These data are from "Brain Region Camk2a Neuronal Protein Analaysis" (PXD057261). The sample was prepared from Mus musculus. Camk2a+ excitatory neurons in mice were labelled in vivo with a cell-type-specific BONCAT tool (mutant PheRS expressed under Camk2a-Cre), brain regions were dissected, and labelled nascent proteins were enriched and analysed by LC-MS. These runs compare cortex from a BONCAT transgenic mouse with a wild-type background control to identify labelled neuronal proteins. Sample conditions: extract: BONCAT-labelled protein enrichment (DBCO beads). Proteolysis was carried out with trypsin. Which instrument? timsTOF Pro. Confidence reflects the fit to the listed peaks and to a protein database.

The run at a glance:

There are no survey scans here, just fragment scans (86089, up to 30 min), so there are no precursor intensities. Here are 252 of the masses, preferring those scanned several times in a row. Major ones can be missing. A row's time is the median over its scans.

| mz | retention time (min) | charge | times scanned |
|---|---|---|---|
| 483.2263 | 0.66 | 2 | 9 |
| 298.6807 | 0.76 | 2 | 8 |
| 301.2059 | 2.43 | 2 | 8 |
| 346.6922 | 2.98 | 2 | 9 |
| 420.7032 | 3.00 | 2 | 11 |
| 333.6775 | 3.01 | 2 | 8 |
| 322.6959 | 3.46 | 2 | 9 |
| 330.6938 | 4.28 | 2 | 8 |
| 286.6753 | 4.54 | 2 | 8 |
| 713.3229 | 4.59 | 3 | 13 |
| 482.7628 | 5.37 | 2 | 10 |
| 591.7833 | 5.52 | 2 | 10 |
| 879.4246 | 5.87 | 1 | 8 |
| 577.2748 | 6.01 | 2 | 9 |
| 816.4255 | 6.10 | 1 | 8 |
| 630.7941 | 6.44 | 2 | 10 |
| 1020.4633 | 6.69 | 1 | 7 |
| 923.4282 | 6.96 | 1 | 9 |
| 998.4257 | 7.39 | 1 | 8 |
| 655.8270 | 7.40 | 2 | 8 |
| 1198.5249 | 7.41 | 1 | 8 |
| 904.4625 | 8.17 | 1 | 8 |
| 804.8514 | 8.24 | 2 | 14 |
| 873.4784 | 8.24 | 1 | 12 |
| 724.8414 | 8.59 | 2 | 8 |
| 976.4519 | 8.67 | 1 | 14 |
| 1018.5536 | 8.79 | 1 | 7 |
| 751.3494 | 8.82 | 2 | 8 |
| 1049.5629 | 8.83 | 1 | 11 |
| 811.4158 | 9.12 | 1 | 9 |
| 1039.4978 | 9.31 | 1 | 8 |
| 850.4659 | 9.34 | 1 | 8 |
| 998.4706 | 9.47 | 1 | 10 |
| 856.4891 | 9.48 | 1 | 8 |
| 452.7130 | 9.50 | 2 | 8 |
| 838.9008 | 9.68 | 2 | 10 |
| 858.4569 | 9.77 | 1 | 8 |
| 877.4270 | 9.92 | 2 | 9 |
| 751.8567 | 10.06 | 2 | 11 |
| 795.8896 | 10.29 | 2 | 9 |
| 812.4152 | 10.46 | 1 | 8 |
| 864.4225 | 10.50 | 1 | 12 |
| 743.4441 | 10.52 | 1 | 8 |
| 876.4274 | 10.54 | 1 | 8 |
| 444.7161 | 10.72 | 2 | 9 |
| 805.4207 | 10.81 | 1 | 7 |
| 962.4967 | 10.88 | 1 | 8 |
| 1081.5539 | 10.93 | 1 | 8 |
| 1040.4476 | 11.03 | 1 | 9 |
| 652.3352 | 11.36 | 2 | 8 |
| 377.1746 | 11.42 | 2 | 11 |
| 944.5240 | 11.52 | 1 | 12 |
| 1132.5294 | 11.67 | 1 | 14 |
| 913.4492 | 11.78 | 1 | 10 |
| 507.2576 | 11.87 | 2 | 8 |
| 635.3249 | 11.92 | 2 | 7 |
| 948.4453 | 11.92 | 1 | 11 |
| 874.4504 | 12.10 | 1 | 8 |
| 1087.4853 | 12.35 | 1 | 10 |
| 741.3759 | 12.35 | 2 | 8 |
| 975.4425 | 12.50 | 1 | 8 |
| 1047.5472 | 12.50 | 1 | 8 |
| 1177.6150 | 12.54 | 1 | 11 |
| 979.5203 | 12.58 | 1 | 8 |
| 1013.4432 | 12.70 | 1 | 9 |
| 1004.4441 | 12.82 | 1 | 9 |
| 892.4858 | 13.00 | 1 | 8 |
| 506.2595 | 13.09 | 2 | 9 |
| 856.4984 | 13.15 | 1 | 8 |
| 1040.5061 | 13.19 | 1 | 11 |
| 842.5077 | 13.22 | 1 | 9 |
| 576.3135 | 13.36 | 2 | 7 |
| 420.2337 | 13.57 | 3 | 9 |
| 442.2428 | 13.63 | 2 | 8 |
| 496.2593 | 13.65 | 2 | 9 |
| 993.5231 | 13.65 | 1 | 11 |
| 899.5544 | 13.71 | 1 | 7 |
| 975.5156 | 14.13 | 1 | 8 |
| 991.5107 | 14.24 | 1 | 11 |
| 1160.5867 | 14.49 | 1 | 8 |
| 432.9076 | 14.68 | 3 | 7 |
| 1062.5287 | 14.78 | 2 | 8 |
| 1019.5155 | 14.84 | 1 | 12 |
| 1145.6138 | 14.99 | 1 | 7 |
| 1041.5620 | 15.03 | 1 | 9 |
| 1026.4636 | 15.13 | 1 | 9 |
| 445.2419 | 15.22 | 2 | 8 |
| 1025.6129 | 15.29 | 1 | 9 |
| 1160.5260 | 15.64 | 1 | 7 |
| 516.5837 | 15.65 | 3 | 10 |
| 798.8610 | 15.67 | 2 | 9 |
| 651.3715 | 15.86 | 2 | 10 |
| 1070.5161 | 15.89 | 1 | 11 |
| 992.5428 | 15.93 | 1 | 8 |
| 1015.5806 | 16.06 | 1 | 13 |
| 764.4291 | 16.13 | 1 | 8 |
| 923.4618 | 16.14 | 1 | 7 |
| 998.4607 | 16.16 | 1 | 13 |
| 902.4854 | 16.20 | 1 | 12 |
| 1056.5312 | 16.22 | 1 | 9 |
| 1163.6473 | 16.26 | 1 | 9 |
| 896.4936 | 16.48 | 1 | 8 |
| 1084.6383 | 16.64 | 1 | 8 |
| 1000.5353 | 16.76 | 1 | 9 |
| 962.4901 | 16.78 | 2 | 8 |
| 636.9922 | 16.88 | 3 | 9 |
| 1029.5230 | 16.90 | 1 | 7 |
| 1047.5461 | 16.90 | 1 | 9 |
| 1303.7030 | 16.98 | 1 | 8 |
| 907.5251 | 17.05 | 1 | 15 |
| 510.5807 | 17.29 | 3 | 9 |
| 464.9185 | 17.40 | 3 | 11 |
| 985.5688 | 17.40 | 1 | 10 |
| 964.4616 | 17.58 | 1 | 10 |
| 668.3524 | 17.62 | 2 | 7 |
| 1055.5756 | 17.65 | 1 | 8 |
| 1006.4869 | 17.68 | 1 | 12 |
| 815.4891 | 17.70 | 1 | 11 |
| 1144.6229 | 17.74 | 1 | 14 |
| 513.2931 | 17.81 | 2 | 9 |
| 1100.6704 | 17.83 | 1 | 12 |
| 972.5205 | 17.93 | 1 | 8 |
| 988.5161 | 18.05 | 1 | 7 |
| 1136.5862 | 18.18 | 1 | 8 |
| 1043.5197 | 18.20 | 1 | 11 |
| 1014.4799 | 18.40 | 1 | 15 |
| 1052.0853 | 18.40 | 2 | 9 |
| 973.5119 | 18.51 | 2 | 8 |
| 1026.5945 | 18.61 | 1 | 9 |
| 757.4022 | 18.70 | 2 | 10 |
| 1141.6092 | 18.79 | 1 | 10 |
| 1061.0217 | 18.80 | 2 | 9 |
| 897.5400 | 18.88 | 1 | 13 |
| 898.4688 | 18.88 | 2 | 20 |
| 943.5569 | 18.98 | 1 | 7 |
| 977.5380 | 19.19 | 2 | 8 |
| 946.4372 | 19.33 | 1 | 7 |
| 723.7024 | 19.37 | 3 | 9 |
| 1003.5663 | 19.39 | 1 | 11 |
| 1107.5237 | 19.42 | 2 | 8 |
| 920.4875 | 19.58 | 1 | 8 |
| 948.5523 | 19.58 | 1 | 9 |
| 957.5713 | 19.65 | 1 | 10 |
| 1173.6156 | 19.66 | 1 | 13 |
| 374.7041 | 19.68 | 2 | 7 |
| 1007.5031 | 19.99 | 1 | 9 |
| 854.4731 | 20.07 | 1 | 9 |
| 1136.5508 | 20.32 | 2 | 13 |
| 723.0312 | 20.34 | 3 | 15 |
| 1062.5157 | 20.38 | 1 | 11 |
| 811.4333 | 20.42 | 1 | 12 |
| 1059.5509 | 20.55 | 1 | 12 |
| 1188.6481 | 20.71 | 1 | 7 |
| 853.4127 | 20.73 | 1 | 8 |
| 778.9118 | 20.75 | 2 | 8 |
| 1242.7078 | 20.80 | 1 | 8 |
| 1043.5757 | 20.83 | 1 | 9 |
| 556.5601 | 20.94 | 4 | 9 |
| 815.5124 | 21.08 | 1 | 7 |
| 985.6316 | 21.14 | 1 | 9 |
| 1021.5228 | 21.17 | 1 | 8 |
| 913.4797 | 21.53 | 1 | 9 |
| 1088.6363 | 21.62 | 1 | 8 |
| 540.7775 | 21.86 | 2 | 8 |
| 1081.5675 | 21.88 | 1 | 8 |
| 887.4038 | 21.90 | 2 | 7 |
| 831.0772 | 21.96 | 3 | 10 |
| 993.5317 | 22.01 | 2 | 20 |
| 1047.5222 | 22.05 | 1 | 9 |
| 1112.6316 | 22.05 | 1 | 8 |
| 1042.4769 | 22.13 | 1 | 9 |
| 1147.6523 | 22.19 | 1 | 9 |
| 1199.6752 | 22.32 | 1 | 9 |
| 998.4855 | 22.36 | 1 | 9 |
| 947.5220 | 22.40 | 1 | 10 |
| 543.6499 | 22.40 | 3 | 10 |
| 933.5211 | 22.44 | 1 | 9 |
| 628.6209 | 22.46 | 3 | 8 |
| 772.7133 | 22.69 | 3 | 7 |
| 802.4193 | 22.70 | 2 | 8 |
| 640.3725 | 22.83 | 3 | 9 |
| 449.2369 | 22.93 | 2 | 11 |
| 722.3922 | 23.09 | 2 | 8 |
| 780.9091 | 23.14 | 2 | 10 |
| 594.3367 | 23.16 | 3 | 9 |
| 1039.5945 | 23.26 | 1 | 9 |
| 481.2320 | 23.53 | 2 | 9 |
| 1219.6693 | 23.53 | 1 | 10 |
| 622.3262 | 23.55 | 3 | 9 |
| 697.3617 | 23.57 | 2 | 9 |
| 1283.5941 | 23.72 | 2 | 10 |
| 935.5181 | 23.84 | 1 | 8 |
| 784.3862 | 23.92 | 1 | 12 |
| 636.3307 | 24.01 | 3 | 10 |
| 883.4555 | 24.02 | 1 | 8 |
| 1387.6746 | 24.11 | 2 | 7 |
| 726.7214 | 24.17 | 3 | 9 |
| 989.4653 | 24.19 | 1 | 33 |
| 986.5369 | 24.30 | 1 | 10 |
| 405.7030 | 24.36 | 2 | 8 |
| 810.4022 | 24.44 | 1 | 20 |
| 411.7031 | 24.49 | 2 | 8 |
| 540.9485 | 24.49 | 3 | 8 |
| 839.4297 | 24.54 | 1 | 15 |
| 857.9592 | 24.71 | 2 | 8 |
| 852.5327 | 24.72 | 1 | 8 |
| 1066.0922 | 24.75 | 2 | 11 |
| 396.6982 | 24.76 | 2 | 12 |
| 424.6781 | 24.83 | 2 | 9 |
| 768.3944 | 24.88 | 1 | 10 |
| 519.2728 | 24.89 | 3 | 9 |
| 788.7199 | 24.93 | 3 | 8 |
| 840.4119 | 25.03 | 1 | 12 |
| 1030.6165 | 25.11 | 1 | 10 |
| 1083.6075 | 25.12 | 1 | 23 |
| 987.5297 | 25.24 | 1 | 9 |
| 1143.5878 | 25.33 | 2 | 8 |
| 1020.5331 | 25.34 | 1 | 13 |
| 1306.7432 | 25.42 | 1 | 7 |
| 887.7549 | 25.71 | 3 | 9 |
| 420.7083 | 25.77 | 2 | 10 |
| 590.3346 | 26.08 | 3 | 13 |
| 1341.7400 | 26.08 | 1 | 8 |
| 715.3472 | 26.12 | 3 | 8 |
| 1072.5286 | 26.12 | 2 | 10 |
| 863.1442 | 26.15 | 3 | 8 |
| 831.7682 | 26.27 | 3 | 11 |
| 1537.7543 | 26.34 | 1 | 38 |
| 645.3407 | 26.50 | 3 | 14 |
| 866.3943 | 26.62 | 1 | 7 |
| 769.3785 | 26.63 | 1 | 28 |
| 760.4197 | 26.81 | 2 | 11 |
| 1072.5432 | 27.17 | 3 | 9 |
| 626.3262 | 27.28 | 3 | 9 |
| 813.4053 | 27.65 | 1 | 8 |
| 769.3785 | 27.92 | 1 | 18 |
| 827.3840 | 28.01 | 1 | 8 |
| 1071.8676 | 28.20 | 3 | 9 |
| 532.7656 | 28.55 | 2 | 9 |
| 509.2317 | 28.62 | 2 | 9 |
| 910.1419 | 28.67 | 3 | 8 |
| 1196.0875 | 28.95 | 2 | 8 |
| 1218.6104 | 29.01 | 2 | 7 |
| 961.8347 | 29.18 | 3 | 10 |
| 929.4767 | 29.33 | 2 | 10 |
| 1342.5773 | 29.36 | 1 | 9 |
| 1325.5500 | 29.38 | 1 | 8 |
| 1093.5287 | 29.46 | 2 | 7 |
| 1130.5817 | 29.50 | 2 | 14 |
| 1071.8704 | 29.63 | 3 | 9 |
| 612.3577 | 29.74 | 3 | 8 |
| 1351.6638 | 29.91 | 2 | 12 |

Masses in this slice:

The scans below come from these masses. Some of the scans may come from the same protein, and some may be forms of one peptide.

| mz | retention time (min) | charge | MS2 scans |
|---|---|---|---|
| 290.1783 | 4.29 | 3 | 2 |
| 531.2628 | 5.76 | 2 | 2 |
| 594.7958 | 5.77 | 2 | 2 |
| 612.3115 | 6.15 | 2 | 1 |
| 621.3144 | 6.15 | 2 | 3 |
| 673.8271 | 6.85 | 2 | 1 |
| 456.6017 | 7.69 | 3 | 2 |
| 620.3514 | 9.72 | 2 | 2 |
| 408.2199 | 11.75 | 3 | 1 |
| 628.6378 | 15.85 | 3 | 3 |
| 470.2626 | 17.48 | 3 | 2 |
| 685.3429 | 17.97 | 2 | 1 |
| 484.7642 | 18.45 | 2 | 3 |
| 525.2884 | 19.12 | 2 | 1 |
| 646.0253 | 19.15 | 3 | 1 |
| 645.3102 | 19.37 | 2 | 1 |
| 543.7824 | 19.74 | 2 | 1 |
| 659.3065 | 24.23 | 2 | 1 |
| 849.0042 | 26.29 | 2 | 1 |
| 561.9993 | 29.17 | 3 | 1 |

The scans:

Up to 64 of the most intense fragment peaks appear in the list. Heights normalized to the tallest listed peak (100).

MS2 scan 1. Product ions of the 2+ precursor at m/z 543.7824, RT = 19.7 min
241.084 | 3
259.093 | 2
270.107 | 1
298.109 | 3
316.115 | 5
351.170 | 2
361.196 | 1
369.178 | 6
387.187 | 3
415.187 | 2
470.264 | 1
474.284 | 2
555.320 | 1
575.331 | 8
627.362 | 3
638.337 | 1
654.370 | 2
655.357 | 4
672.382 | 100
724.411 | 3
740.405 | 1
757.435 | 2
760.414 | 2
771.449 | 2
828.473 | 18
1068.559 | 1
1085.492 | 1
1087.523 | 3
Peak labels: y5 672.382, y7 828.473, y4 575.331, b3 316.115, y5-NH3 655.357, a4 387.187, b2-H2O 241.084, y6 771.449, y5-H2O 654.370, y3 474.284, b2 259.093, b4 415.187, y2 361.196
Match: EEGVPTLWR
Confidence: high, 99%
Source protein: Mitochondrial 2-oxoglutarate/malate carrier protein (Slc25a11, Q9CR62)

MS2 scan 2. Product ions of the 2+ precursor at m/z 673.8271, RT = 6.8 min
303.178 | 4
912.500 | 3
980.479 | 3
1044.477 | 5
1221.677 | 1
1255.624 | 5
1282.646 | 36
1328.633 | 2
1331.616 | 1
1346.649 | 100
Peak labels: parent 1346.649, b10 1044.477, y2 303.178, y8 912.500, b10-CH4SO 980.479
Match: M[+15.9949]TADGRLPADQR
Confidence: low, 60%
Source protein: Mitochondrial 2-oxoglutarate/malate carrier protein (Slc25a11, Q9CR62), if the peptide is right

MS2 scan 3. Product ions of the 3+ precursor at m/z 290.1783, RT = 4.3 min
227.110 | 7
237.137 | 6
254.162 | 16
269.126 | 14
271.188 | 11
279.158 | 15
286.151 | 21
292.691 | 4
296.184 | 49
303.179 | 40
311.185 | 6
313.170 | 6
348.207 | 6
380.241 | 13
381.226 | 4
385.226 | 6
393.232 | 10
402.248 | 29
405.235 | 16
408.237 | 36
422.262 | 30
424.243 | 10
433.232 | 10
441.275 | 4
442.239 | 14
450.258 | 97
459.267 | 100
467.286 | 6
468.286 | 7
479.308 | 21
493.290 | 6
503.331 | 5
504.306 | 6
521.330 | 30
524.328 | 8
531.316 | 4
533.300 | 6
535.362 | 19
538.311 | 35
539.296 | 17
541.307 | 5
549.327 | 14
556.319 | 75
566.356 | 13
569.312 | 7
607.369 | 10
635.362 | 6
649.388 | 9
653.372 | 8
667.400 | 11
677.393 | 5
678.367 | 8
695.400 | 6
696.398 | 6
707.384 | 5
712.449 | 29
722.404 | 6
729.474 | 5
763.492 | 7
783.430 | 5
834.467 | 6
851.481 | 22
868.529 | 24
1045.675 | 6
Peak labels: y4 459.267, b4-NH3 450.258, y5 556.319, b2-NH3 296.184, y2 303.179, y3 402.248, parent 868.529, y2-NH3 286.151, y5-NH3 539.296, int(RP) 254.162, y4-NH3 442.239, b5-NH3 549.327, b5 566.356, b4 467.286, y6-NH3 695.400, int(RPG) 311.185, b6-NH3 677.393
Match: RRPGVQR
Confidence: medium, 80%
Source protein: Eukaryotic translation initiation factor 4 gamma 3 (Eif4g3, Q80XI3), if the peptide is right

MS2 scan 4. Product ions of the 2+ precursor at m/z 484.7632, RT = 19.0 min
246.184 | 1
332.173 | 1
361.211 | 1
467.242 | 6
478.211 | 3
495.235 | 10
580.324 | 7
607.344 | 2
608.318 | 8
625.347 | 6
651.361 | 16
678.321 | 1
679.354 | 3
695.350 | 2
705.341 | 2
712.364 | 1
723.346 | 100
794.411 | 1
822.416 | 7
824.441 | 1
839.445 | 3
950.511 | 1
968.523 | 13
Peak labels: b5 723.346, parent 968.523, b3 495.235, b4 608.318, a4 580.324, b6 822.416, a3 467.242, b3-NH3 478.211, b5-H2O 705.341, a5 695.350, y3 361.211, b2 332.173, y2 246.184
Match: [+27.9949]-RFYLDVK
Confidence: medium, 65%
Source protein: Transcriptional regulator protein Pur-beta (Purb, O35295) (or a close relative), if the peptide is right

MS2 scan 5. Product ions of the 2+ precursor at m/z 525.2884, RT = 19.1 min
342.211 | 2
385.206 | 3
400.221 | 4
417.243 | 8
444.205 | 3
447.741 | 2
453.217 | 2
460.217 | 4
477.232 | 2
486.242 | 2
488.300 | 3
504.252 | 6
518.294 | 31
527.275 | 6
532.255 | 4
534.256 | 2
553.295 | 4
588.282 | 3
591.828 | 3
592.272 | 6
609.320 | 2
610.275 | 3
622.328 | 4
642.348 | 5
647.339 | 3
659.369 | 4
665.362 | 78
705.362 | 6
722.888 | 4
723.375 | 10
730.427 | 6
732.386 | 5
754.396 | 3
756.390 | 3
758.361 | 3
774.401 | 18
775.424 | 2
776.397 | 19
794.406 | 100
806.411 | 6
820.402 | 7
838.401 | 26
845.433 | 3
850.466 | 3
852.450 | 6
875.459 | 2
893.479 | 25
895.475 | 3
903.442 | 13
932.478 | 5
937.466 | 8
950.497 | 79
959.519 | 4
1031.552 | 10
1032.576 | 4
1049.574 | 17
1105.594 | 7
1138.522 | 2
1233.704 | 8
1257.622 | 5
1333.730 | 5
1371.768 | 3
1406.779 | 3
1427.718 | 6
Peak labels: y6 794.406, y8 950.497, y5 665.362, y4 518.294, y7 893.479, y6-H2O 776.397, y3 417.243, y8-H2O 932.478, y3-NH3 400.221, b4 385.206, y5-H2O 647.339, int(VEFT) 477.232, b8 875.459
Match: VGVEFTLER
Confidence: high, 99%
Source protein: Eukaryotic translation initiation factor 4 gamma 3 (Eif4g3, Q80XI3)

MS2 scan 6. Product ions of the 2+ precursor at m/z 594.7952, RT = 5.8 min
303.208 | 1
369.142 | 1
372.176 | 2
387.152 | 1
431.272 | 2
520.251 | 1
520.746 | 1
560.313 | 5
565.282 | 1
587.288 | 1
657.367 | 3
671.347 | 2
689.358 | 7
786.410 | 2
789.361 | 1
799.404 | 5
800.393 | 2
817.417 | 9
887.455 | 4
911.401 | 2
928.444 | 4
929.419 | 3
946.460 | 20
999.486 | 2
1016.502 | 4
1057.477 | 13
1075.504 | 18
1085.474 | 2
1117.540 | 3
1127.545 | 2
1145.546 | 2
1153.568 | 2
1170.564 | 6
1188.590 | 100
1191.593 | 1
Peak labels: parent 1188.590, y7 946.460, y8 1075.504, y6 817.417, y5 689.358, y6-H2O 799.404, y4 560.313, y7-H2O 928.444, y6-NH3 800.393, y3 431.272, b3 372.176, y5-H2O 671.347, int(EEQ-H2O) 369.142, int(EEQ) 387.152
Match: IEEQEEQRK
Confidence: high, 99%
Source protein: Eukaryotic translation initiation factor 4 gamma 3 (Eif4g3, Q80XI3)

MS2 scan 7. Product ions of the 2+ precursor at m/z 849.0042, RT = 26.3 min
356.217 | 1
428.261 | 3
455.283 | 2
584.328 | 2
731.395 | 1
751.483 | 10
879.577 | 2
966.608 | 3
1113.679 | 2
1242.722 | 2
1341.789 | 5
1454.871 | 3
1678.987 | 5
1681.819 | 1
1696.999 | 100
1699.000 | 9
Peak labels: parent 1696.999, y7 751.483, y12 1341.789, y9 966.608, y13 1454.871, y4 428.261, b5 584.328, y11 1242.722, y10 1113.679, y8 879.577, b4 455.283, b6 731.395, b3 356.217
Match: ELIVEFSKPLLPVGR
Confidence: high, 99%
Source protein: Eukaryotic translation initiation factor 4 gamma 3 (Eif4g3, Q80XI3)

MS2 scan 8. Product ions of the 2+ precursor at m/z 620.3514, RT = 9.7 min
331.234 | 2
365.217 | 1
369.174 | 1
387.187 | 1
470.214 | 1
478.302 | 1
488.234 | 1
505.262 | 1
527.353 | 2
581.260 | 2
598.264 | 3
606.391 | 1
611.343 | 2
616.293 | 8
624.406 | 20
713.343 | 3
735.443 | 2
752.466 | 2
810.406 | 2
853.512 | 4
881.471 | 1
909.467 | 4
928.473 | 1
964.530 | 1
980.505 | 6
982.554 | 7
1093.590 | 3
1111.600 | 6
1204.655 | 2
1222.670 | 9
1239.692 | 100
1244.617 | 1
Peak labels: parent 1239.692, y6 624.406, b5 616.293, y9 982.554, b9 980.505, y10 1111.600, y8 853.512, b8 909.467, b6 713.343, b10 1093.590, y7 752.466, y7-NH3 735.443, y5 527.353, b7 810.406, parent-H2O++ 611.343, y3 331.234, a8 881.471, int(PPVAL) 478.302, b3 387.187, int(PPVA) 365.217, b4 488.234, b3-H2O 369.174
Match: KEETQPPVALK
Confidence: high, 99%
Source protein: SERPINE1 mRNA-binding protein 1 (Serbp1, Q9CY58)

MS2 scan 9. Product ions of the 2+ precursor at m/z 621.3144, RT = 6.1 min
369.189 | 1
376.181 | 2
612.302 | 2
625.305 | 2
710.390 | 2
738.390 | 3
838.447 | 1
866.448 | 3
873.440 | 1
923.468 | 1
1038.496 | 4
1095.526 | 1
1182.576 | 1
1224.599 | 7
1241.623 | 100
Peak labels: parent 1241.623, b9 1038.496, b6 738.390, b7 866.448, b5 625.305, a6 710.390, y4 376.181, b3 369.189, b10 1095.526, y8 873.440, b8 923.468, a7 838.447
Match: RPDQQLQGDGK
Confidence: high, 99%
Source protein: SERPINE1 mRNA-binding protein 1 (Serbp1, Q9CY58)

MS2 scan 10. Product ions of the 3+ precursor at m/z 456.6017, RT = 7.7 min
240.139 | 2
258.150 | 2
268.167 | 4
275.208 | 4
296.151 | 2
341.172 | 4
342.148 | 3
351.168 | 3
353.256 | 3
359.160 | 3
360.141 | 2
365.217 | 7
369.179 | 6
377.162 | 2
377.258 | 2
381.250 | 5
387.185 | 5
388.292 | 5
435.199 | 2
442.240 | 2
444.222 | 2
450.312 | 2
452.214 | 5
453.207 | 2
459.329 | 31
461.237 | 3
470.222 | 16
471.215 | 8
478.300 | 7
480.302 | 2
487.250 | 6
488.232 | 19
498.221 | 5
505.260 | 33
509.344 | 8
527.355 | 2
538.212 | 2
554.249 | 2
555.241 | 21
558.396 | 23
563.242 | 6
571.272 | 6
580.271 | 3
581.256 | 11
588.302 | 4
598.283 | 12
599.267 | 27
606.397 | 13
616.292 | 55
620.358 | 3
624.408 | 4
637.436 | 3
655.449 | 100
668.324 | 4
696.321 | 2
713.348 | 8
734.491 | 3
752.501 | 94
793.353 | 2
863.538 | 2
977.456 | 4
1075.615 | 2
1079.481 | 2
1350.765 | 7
Compared with scan 8, this peptide measures about 128.10 Da heavier. Recurring here: that scan's b3, b4, b5 and b6. Shifted by that mass: that scan's y3 to 459.329 (y4 here), y5 to 655.449 (y6 here), y6 to 752.501 (y7 here).
Peak labels: y6 655.449, y7 752.501, b5 616.292, y4 459.329, b5-NH3 599.267, y5 558.396, b4 488.232, b4-H2O 470.222, int(PPVALK) 606.397, b5-H2O 598.283, b6 713.348, int(PVALK) 509.344, int(PPVAL) 478.300, int(PPVA) 365.217, b3-H2O 369.179, b3 387.185, y3 388.292, int(PVAL) 381.250, int(PVA) 268.167, a5 588.302, y2 275.208, y11++ 620.358, b6-NH3 696.321, y8-NH3 863.538, int(EET) 360.141
Match: KEETQPPVALKK
Confidence: high, 99%
Source protein: SERPINE1 mRNA-binding protein 1 (Serbp1, Q9CY58)

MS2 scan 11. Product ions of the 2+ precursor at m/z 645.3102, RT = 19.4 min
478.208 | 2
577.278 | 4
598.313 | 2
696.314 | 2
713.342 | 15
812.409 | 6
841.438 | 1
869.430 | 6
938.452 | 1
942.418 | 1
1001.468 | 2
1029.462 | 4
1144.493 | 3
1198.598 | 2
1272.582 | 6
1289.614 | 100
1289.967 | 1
Peak labels: parent 1289.614, b5 713.342, b6 812.409, b7 869.430, y5 577.278, b8 1029.462, y4 478.208, a8 1001.468, b5-NH3 696.314, b4 598.313, a7 841.438
Match: RFFFDVGC[+57.0215]NK
Confidence: high, 99%
Source protein: Transcriptional regulator protein Pur-beta (Purb, O35295)

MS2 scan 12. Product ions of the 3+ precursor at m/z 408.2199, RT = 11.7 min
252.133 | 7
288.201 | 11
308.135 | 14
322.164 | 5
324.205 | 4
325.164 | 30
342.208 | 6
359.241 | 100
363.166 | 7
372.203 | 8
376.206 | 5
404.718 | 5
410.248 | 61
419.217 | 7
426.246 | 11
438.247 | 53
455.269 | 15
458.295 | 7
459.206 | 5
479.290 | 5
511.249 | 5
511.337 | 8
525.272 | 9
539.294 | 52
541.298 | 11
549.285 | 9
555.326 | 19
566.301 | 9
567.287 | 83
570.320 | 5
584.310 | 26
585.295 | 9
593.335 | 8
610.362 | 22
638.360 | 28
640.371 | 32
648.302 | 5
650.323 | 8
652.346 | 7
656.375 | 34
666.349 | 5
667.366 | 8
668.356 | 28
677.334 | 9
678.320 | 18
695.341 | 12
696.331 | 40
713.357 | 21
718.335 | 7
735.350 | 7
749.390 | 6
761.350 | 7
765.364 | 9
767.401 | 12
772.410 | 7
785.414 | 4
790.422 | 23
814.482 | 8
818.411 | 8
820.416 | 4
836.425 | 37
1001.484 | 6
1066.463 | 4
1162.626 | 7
Peak labels: none made
Match: not identified

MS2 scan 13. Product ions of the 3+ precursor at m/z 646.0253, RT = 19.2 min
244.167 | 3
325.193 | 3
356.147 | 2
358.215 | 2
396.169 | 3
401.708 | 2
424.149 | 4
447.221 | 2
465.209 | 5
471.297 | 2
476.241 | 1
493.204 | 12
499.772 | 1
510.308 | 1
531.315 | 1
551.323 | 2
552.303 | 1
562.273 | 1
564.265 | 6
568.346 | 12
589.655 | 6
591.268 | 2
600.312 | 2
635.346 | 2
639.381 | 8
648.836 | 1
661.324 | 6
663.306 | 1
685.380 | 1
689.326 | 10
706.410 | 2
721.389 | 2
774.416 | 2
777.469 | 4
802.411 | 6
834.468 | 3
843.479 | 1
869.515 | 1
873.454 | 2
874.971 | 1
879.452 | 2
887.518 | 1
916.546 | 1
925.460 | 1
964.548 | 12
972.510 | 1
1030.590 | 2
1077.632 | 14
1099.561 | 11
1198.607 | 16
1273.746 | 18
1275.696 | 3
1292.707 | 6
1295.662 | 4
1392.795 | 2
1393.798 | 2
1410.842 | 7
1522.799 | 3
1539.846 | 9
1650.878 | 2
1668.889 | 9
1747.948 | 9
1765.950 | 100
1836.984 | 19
Peak labels: none made
Match: no confident match

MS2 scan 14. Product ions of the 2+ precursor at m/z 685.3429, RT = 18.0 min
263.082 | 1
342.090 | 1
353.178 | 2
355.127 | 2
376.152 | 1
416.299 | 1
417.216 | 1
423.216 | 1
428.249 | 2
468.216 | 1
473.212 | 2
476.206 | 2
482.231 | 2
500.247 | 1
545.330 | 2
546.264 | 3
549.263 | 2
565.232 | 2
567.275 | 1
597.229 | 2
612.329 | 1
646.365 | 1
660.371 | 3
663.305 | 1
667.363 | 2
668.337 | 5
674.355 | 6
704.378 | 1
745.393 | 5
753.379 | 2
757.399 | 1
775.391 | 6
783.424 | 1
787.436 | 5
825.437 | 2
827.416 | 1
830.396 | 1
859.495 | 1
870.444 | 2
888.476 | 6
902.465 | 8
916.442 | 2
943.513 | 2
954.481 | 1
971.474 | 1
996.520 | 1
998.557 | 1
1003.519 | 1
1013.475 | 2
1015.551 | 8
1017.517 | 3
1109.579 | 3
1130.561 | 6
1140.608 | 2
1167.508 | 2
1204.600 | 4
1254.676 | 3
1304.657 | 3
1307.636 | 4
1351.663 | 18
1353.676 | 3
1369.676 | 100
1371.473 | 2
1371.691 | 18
Peak labels: parent 1369.676, y7 902.465, y8 1015.551, y5 674.355, y6 787.436, y4 546.264, b4-H2O 565.232, b2 355.127, b3 468.216, y3 417.216
Match: [+27.9949]-YYLDLKENQR
Confidence: very low, 35%
Source protein: Transcriptional regulator protein Pur-beta (Purb, O35295) (or a close relative), if the peptide is right

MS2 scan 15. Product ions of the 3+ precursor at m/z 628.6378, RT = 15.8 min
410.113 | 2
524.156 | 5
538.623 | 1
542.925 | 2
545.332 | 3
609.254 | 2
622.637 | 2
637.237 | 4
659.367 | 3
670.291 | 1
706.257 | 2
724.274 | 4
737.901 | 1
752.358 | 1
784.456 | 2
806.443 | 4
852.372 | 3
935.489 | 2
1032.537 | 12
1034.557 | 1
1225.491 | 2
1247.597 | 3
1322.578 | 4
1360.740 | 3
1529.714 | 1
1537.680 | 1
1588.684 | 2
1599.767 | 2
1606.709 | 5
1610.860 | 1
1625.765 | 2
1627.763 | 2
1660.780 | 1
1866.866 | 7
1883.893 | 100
Peak labels: parent 1883.893, y9 1032.537, b14-H2O 1606.709, b4 524.156, y7 806.443, b5 637.237, b6 724.274, b7 852.372, y5 545.332, y12 1360.740, y6 659.367, y8 935.489, b6-H2O 706.257, parent-H2O+++ 622.637, b3 410.113, y13++ 737.901, b11++ 670.291, b13 1537.680
Match: C[+39.9949]EHNLSKPEFNPTSIK
Confidence: medium, 70%
Source protein: Dynactin subunit 4 (Dctn4, Q8CBY8), if the peptide is right

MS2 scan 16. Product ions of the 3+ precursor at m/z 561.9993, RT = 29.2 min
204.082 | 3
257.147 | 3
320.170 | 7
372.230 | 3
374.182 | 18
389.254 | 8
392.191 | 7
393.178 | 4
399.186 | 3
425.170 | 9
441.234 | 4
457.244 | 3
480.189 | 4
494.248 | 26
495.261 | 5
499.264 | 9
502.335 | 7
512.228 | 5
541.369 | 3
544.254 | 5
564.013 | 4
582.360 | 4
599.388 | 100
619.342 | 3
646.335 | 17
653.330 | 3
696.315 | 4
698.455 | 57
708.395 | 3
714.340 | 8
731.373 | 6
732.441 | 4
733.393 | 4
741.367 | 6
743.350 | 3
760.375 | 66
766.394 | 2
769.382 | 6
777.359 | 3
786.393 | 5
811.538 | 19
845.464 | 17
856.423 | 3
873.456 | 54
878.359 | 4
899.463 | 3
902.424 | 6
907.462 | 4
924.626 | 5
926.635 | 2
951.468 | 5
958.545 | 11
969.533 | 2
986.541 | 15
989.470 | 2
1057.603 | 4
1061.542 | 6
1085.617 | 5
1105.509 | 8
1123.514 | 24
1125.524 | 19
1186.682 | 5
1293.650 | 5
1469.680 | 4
Peak labels: y5 599.388, b6 760.375, y6 698.455, b7 873.456, y7 811.538, b5 646.335, a7 845.464, b8 986.541, a8 958.545, b4 499.264, y3 389.254, y4 502.335, b9 1085.617, y8 924.626, y5-NH3 582.360, b6-NH3 743.350, y3-NH3 372.230, b7-NH3 856.423
Match: RINDFNLIVPILTR
Confidence: high, 99%
Source protein: DnaJ homolog subfamily C member 28 (Dnajc28, Q8VCE1)

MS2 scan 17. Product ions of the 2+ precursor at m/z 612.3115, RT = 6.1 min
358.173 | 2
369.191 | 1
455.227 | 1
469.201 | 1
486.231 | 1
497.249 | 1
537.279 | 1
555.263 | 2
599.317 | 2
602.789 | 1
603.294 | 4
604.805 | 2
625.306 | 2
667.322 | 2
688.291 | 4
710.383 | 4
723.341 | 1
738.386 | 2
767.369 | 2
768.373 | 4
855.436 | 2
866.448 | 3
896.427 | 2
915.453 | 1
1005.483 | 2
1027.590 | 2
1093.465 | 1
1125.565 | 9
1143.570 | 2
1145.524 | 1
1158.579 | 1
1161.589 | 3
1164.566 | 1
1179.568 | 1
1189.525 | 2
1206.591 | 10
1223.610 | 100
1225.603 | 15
Peak labels: parent 1223.610, b7 866.448, b6 738.386, y6 599.317, y4 358.173, y8 855.436, b5 625.306, y5 486.231, b3 369.191, b4 497.249, y5-NH3 469.201
Match: RPDQQLQGD[-18.0106]GK
Confidence: very low, 30%
Source protein: SERPINE1 mRNA-binding protein 1 (Serbp1, Q9CY58), if the peptide is right

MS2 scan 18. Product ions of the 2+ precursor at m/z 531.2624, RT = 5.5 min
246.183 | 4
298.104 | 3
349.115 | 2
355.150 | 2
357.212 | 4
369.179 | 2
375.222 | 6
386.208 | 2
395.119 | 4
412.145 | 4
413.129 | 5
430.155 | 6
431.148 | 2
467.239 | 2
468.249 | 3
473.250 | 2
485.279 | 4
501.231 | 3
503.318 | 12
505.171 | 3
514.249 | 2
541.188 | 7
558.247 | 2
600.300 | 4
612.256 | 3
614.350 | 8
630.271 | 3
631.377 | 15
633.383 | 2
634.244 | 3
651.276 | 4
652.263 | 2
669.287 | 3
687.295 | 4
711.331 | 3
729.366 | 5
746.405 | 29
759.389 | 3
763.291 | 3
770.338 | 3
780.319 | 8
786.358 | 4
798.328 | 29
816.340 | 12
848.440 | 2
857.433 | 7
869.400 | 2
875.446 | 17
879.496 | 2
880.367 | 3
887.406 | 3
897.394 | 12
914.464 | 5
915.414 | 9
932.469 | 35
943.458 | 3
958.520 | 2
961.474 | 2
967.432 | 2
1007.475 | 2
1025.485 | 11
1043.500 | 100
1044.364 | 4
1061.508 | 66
Peak labels: parent 1061.508, y8 932.469, b7-H2O 798.328, y6 746.405, y7 875.446, y5 631.377, b7 816.340, b8-H2O 897.394, y4 503.318, b8 915.414, y5-NH3 614.350, b5-H2O 541.188, y7-H2O 857.433, int(GEDQ) 430.155, y3 375.222, b4-H2O 413.129, y8-H2O 914.464, y2 246.183, b6 687.295, y3-H2O 357.212, b6-H2O 669.287, int(EDQK) 501.231, a8 887.406, b3-H2O 298.104, b4 431.148
Match: EGEDQKEVK
Confidence: high, 99%
Source protein: Dynactin subunit 4 (Dctn4, Q8CBY8)

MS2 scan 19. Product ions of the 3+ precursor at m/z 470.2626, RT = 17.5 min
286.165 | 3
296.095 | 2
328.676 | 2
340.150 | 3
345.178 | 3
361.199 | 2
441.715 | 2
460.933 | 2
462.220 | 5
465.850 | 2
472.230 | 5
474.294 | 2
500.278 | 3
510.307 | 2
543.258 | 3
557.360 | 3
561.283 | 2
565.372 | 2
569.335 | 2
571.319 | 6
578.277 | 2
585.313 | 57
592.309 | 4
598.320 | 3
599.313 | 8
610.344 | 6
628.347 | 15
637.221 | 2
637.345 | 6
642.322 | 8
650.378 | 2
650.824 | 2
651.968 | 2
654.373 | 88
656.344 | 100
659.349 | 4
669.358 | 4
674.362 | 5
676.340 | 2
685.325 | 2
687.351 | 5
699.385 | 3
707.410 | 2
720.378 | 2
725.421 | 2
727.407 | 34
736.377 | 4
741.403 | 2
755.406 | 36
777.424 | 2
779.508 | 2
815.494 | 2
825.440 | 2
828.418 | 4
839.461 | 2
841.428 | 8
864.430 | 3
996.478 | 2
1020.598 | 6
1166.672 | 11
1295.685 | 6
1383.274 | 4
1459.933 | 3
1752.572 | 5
Peak labels: b6 656.344, y5 654.373, b7 755.406, a7 727.407, a6 628.347, b5 599.313, a5 571.319, y5-NH3 637.345, y11 1295.685, y2 361.199, b6++ 328.676
Match: IAREEGVPT[-18.0106]LWR
Confidence: low, 40%
Source protein: Mitochondrial 2-oxoglutarate/malate carrier protein (Slc25a11, Q9CR62), if the peptide is right

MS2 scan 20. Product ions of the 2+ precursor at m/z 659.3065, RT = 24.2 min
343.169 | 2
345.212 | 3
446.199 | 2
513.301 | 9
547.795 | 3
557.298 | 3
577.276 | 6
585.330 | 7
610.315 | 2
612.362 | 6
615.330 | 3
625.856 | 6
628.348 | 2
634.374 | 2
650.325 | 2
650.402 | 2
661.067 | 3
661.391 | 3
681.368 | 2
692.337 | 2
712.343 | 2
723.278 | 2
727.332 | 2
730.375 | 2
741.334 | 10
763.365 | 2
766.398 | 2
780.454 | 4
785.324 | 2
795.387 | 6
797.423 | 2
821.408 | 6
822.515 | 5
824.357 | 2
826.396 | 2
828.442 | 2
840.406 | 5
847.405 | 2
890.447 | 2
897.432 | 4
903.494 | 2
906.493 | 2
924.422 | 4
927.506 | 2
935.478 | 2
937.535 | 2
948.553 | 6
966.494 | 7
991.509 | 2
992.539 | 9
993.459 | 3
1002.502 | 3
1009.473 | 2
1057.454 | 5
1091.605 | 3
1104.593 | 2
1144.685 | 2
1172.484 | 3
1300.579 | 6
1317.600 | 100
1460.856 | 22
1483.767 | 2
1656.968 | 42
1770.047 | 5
Peak labels: parent 1317.600, b5 741.334, y5 577.276, b8 1057.454, b6 840.406, b7 897.432
Match: [+27.9949]-RFFFDVGC[+57.0215]NK
Confidence: very low, 25%
Source protein: Transcriptional regulator protein Pur-beta (Purb, O35295), if the peptide is right

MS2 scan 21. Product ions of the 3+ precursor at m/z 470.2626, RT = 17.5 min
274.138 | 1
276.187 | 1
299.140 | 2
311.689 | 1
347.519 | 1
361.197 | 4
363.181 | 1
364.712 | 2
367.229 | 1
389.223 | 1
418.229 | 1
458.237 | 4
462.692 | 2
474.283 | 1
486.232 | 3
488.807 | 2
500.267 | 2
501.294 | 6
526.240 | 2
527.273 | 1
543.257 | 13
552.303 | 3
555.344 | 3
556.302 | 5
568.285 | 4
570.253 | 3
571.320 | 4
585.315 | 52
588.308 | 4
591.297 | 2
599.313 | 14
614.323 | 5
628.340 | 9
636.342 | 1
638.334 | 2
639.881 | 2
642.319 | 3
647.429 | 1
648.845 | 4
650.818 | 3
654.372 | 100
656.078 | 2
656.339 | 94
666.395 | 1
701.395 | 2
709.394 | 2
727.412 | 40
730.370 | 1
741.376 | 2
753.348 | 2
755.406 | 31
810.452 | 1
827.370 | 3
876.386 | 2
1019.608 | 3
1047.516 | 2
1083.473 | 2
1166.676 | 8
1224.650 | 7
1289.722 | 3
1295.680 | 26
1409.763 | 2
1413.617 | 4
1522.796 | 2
Peak labels: y5 654.372, b6 656.339, a7 727.412, b7 755.406, y11 1295.680, b5 599.313, a6 628.340, y10 1224.650, a5 571.320, y2 361.197, int(AREE) 486.232, b6-H2O 638.334, y3 474.283, y7 810.452
Match: IAREEGVPT[-18.0106]LWR
Confidence: fairly high, 90%
Source protein: Mitochondrial 2-oxoglutarate/malate carrier protein (Slc25a11, Q9CR62)

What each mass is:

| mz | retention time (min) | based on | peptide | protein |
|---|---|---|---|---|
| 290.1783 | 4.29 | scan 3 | RRPGVQR (uncertain) | Eif4g3, if the peptide is right |
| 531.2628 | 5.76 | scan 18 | EGEDQKEVK | Dctn4 |
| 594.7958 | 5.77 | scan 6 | IEEQEEQRK | Eif4g3 |
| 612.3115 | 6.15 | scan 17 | RPDQQLQGD[-18.0106]GK (only a guess) | Serbp1, if the peptide is right |
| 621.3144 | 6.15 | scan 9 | RPDQQLQGDGK | Serbp1 |
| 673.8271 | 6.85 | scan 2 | M[+15.9949]TADGRLPADQR (uncertain) | Slc25a11, if the peptide is right |
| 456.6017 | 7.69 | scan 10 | KEETQPPVALKK | Serbp1 |
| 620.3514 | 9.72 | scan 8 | KEETQPPVALK | Serbp1 |
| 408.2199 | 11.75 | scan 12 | no label | - |
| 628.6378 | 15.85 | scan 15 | C[+39.9949]EHNLSKPEFNPTSIK (uncertain) | Dctn4, if the peptide is right |
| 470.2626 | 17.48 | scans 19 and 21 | IAREEGVPT[-18.0106]LWR | Slc25a11 |
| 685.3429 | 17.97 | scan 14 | [+27.9949]-YYLDLKENQR (only a guess) | Purb (or a close relative), if the peptide is right |
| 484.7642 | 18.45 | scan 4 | [+27.9949]-RFYLDVK (uncertain) | Purb (or a close relative), if the peptide is right |
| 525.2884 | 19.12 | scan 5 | VGVEFTLER | Eif4g3 |
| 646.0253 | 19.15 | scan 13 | no label | - |
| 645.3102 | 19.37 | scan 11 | RFFFDVGC[+57.0215]NK | Purb |
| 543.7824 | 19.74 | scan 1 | EEGVPTLWR | Slc25a11 |
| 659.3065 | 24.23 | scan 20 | [+27.9949]-RFFFDVGC[+57.0215]NK (only a guess) | Purb, if the peptide is right |
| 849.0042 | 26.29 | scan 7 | ELIVEFSKPLLPVGR | Eif4g3 |
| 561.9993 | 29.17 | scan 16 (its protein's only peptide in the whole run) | RINDFNLIVPILTR | Dnajc28 (rests on one peptide) |

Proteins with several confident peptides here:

- Scans 1 and 21: 2 peptides of Mitochondrial 2-oxoglutarate/malate carrier protein (Slc25a11, Q9CR62). These scans cover residues 171-182 of its 314 residues. Scans 2 and 19 may belong here too.
- Scans 5, 6 and 7: 3 peptides of Eukaryotic translation initiation factor 4 gamma 3 (Eif4g3, Q80XI3). These scans cover residues 1000-1008, 1255-1263 and 1331-1345 of its 1579 residues. Scan 3 may belong here too.
- Scans 8, 9 and 10: 3 peptides of SERPINE1 mRNA-binding protein 1 (Serbp1, Q9CY58). These scans cover residues 92-103 and 112-122 of its 407 residues. Scan 17 may belong here too.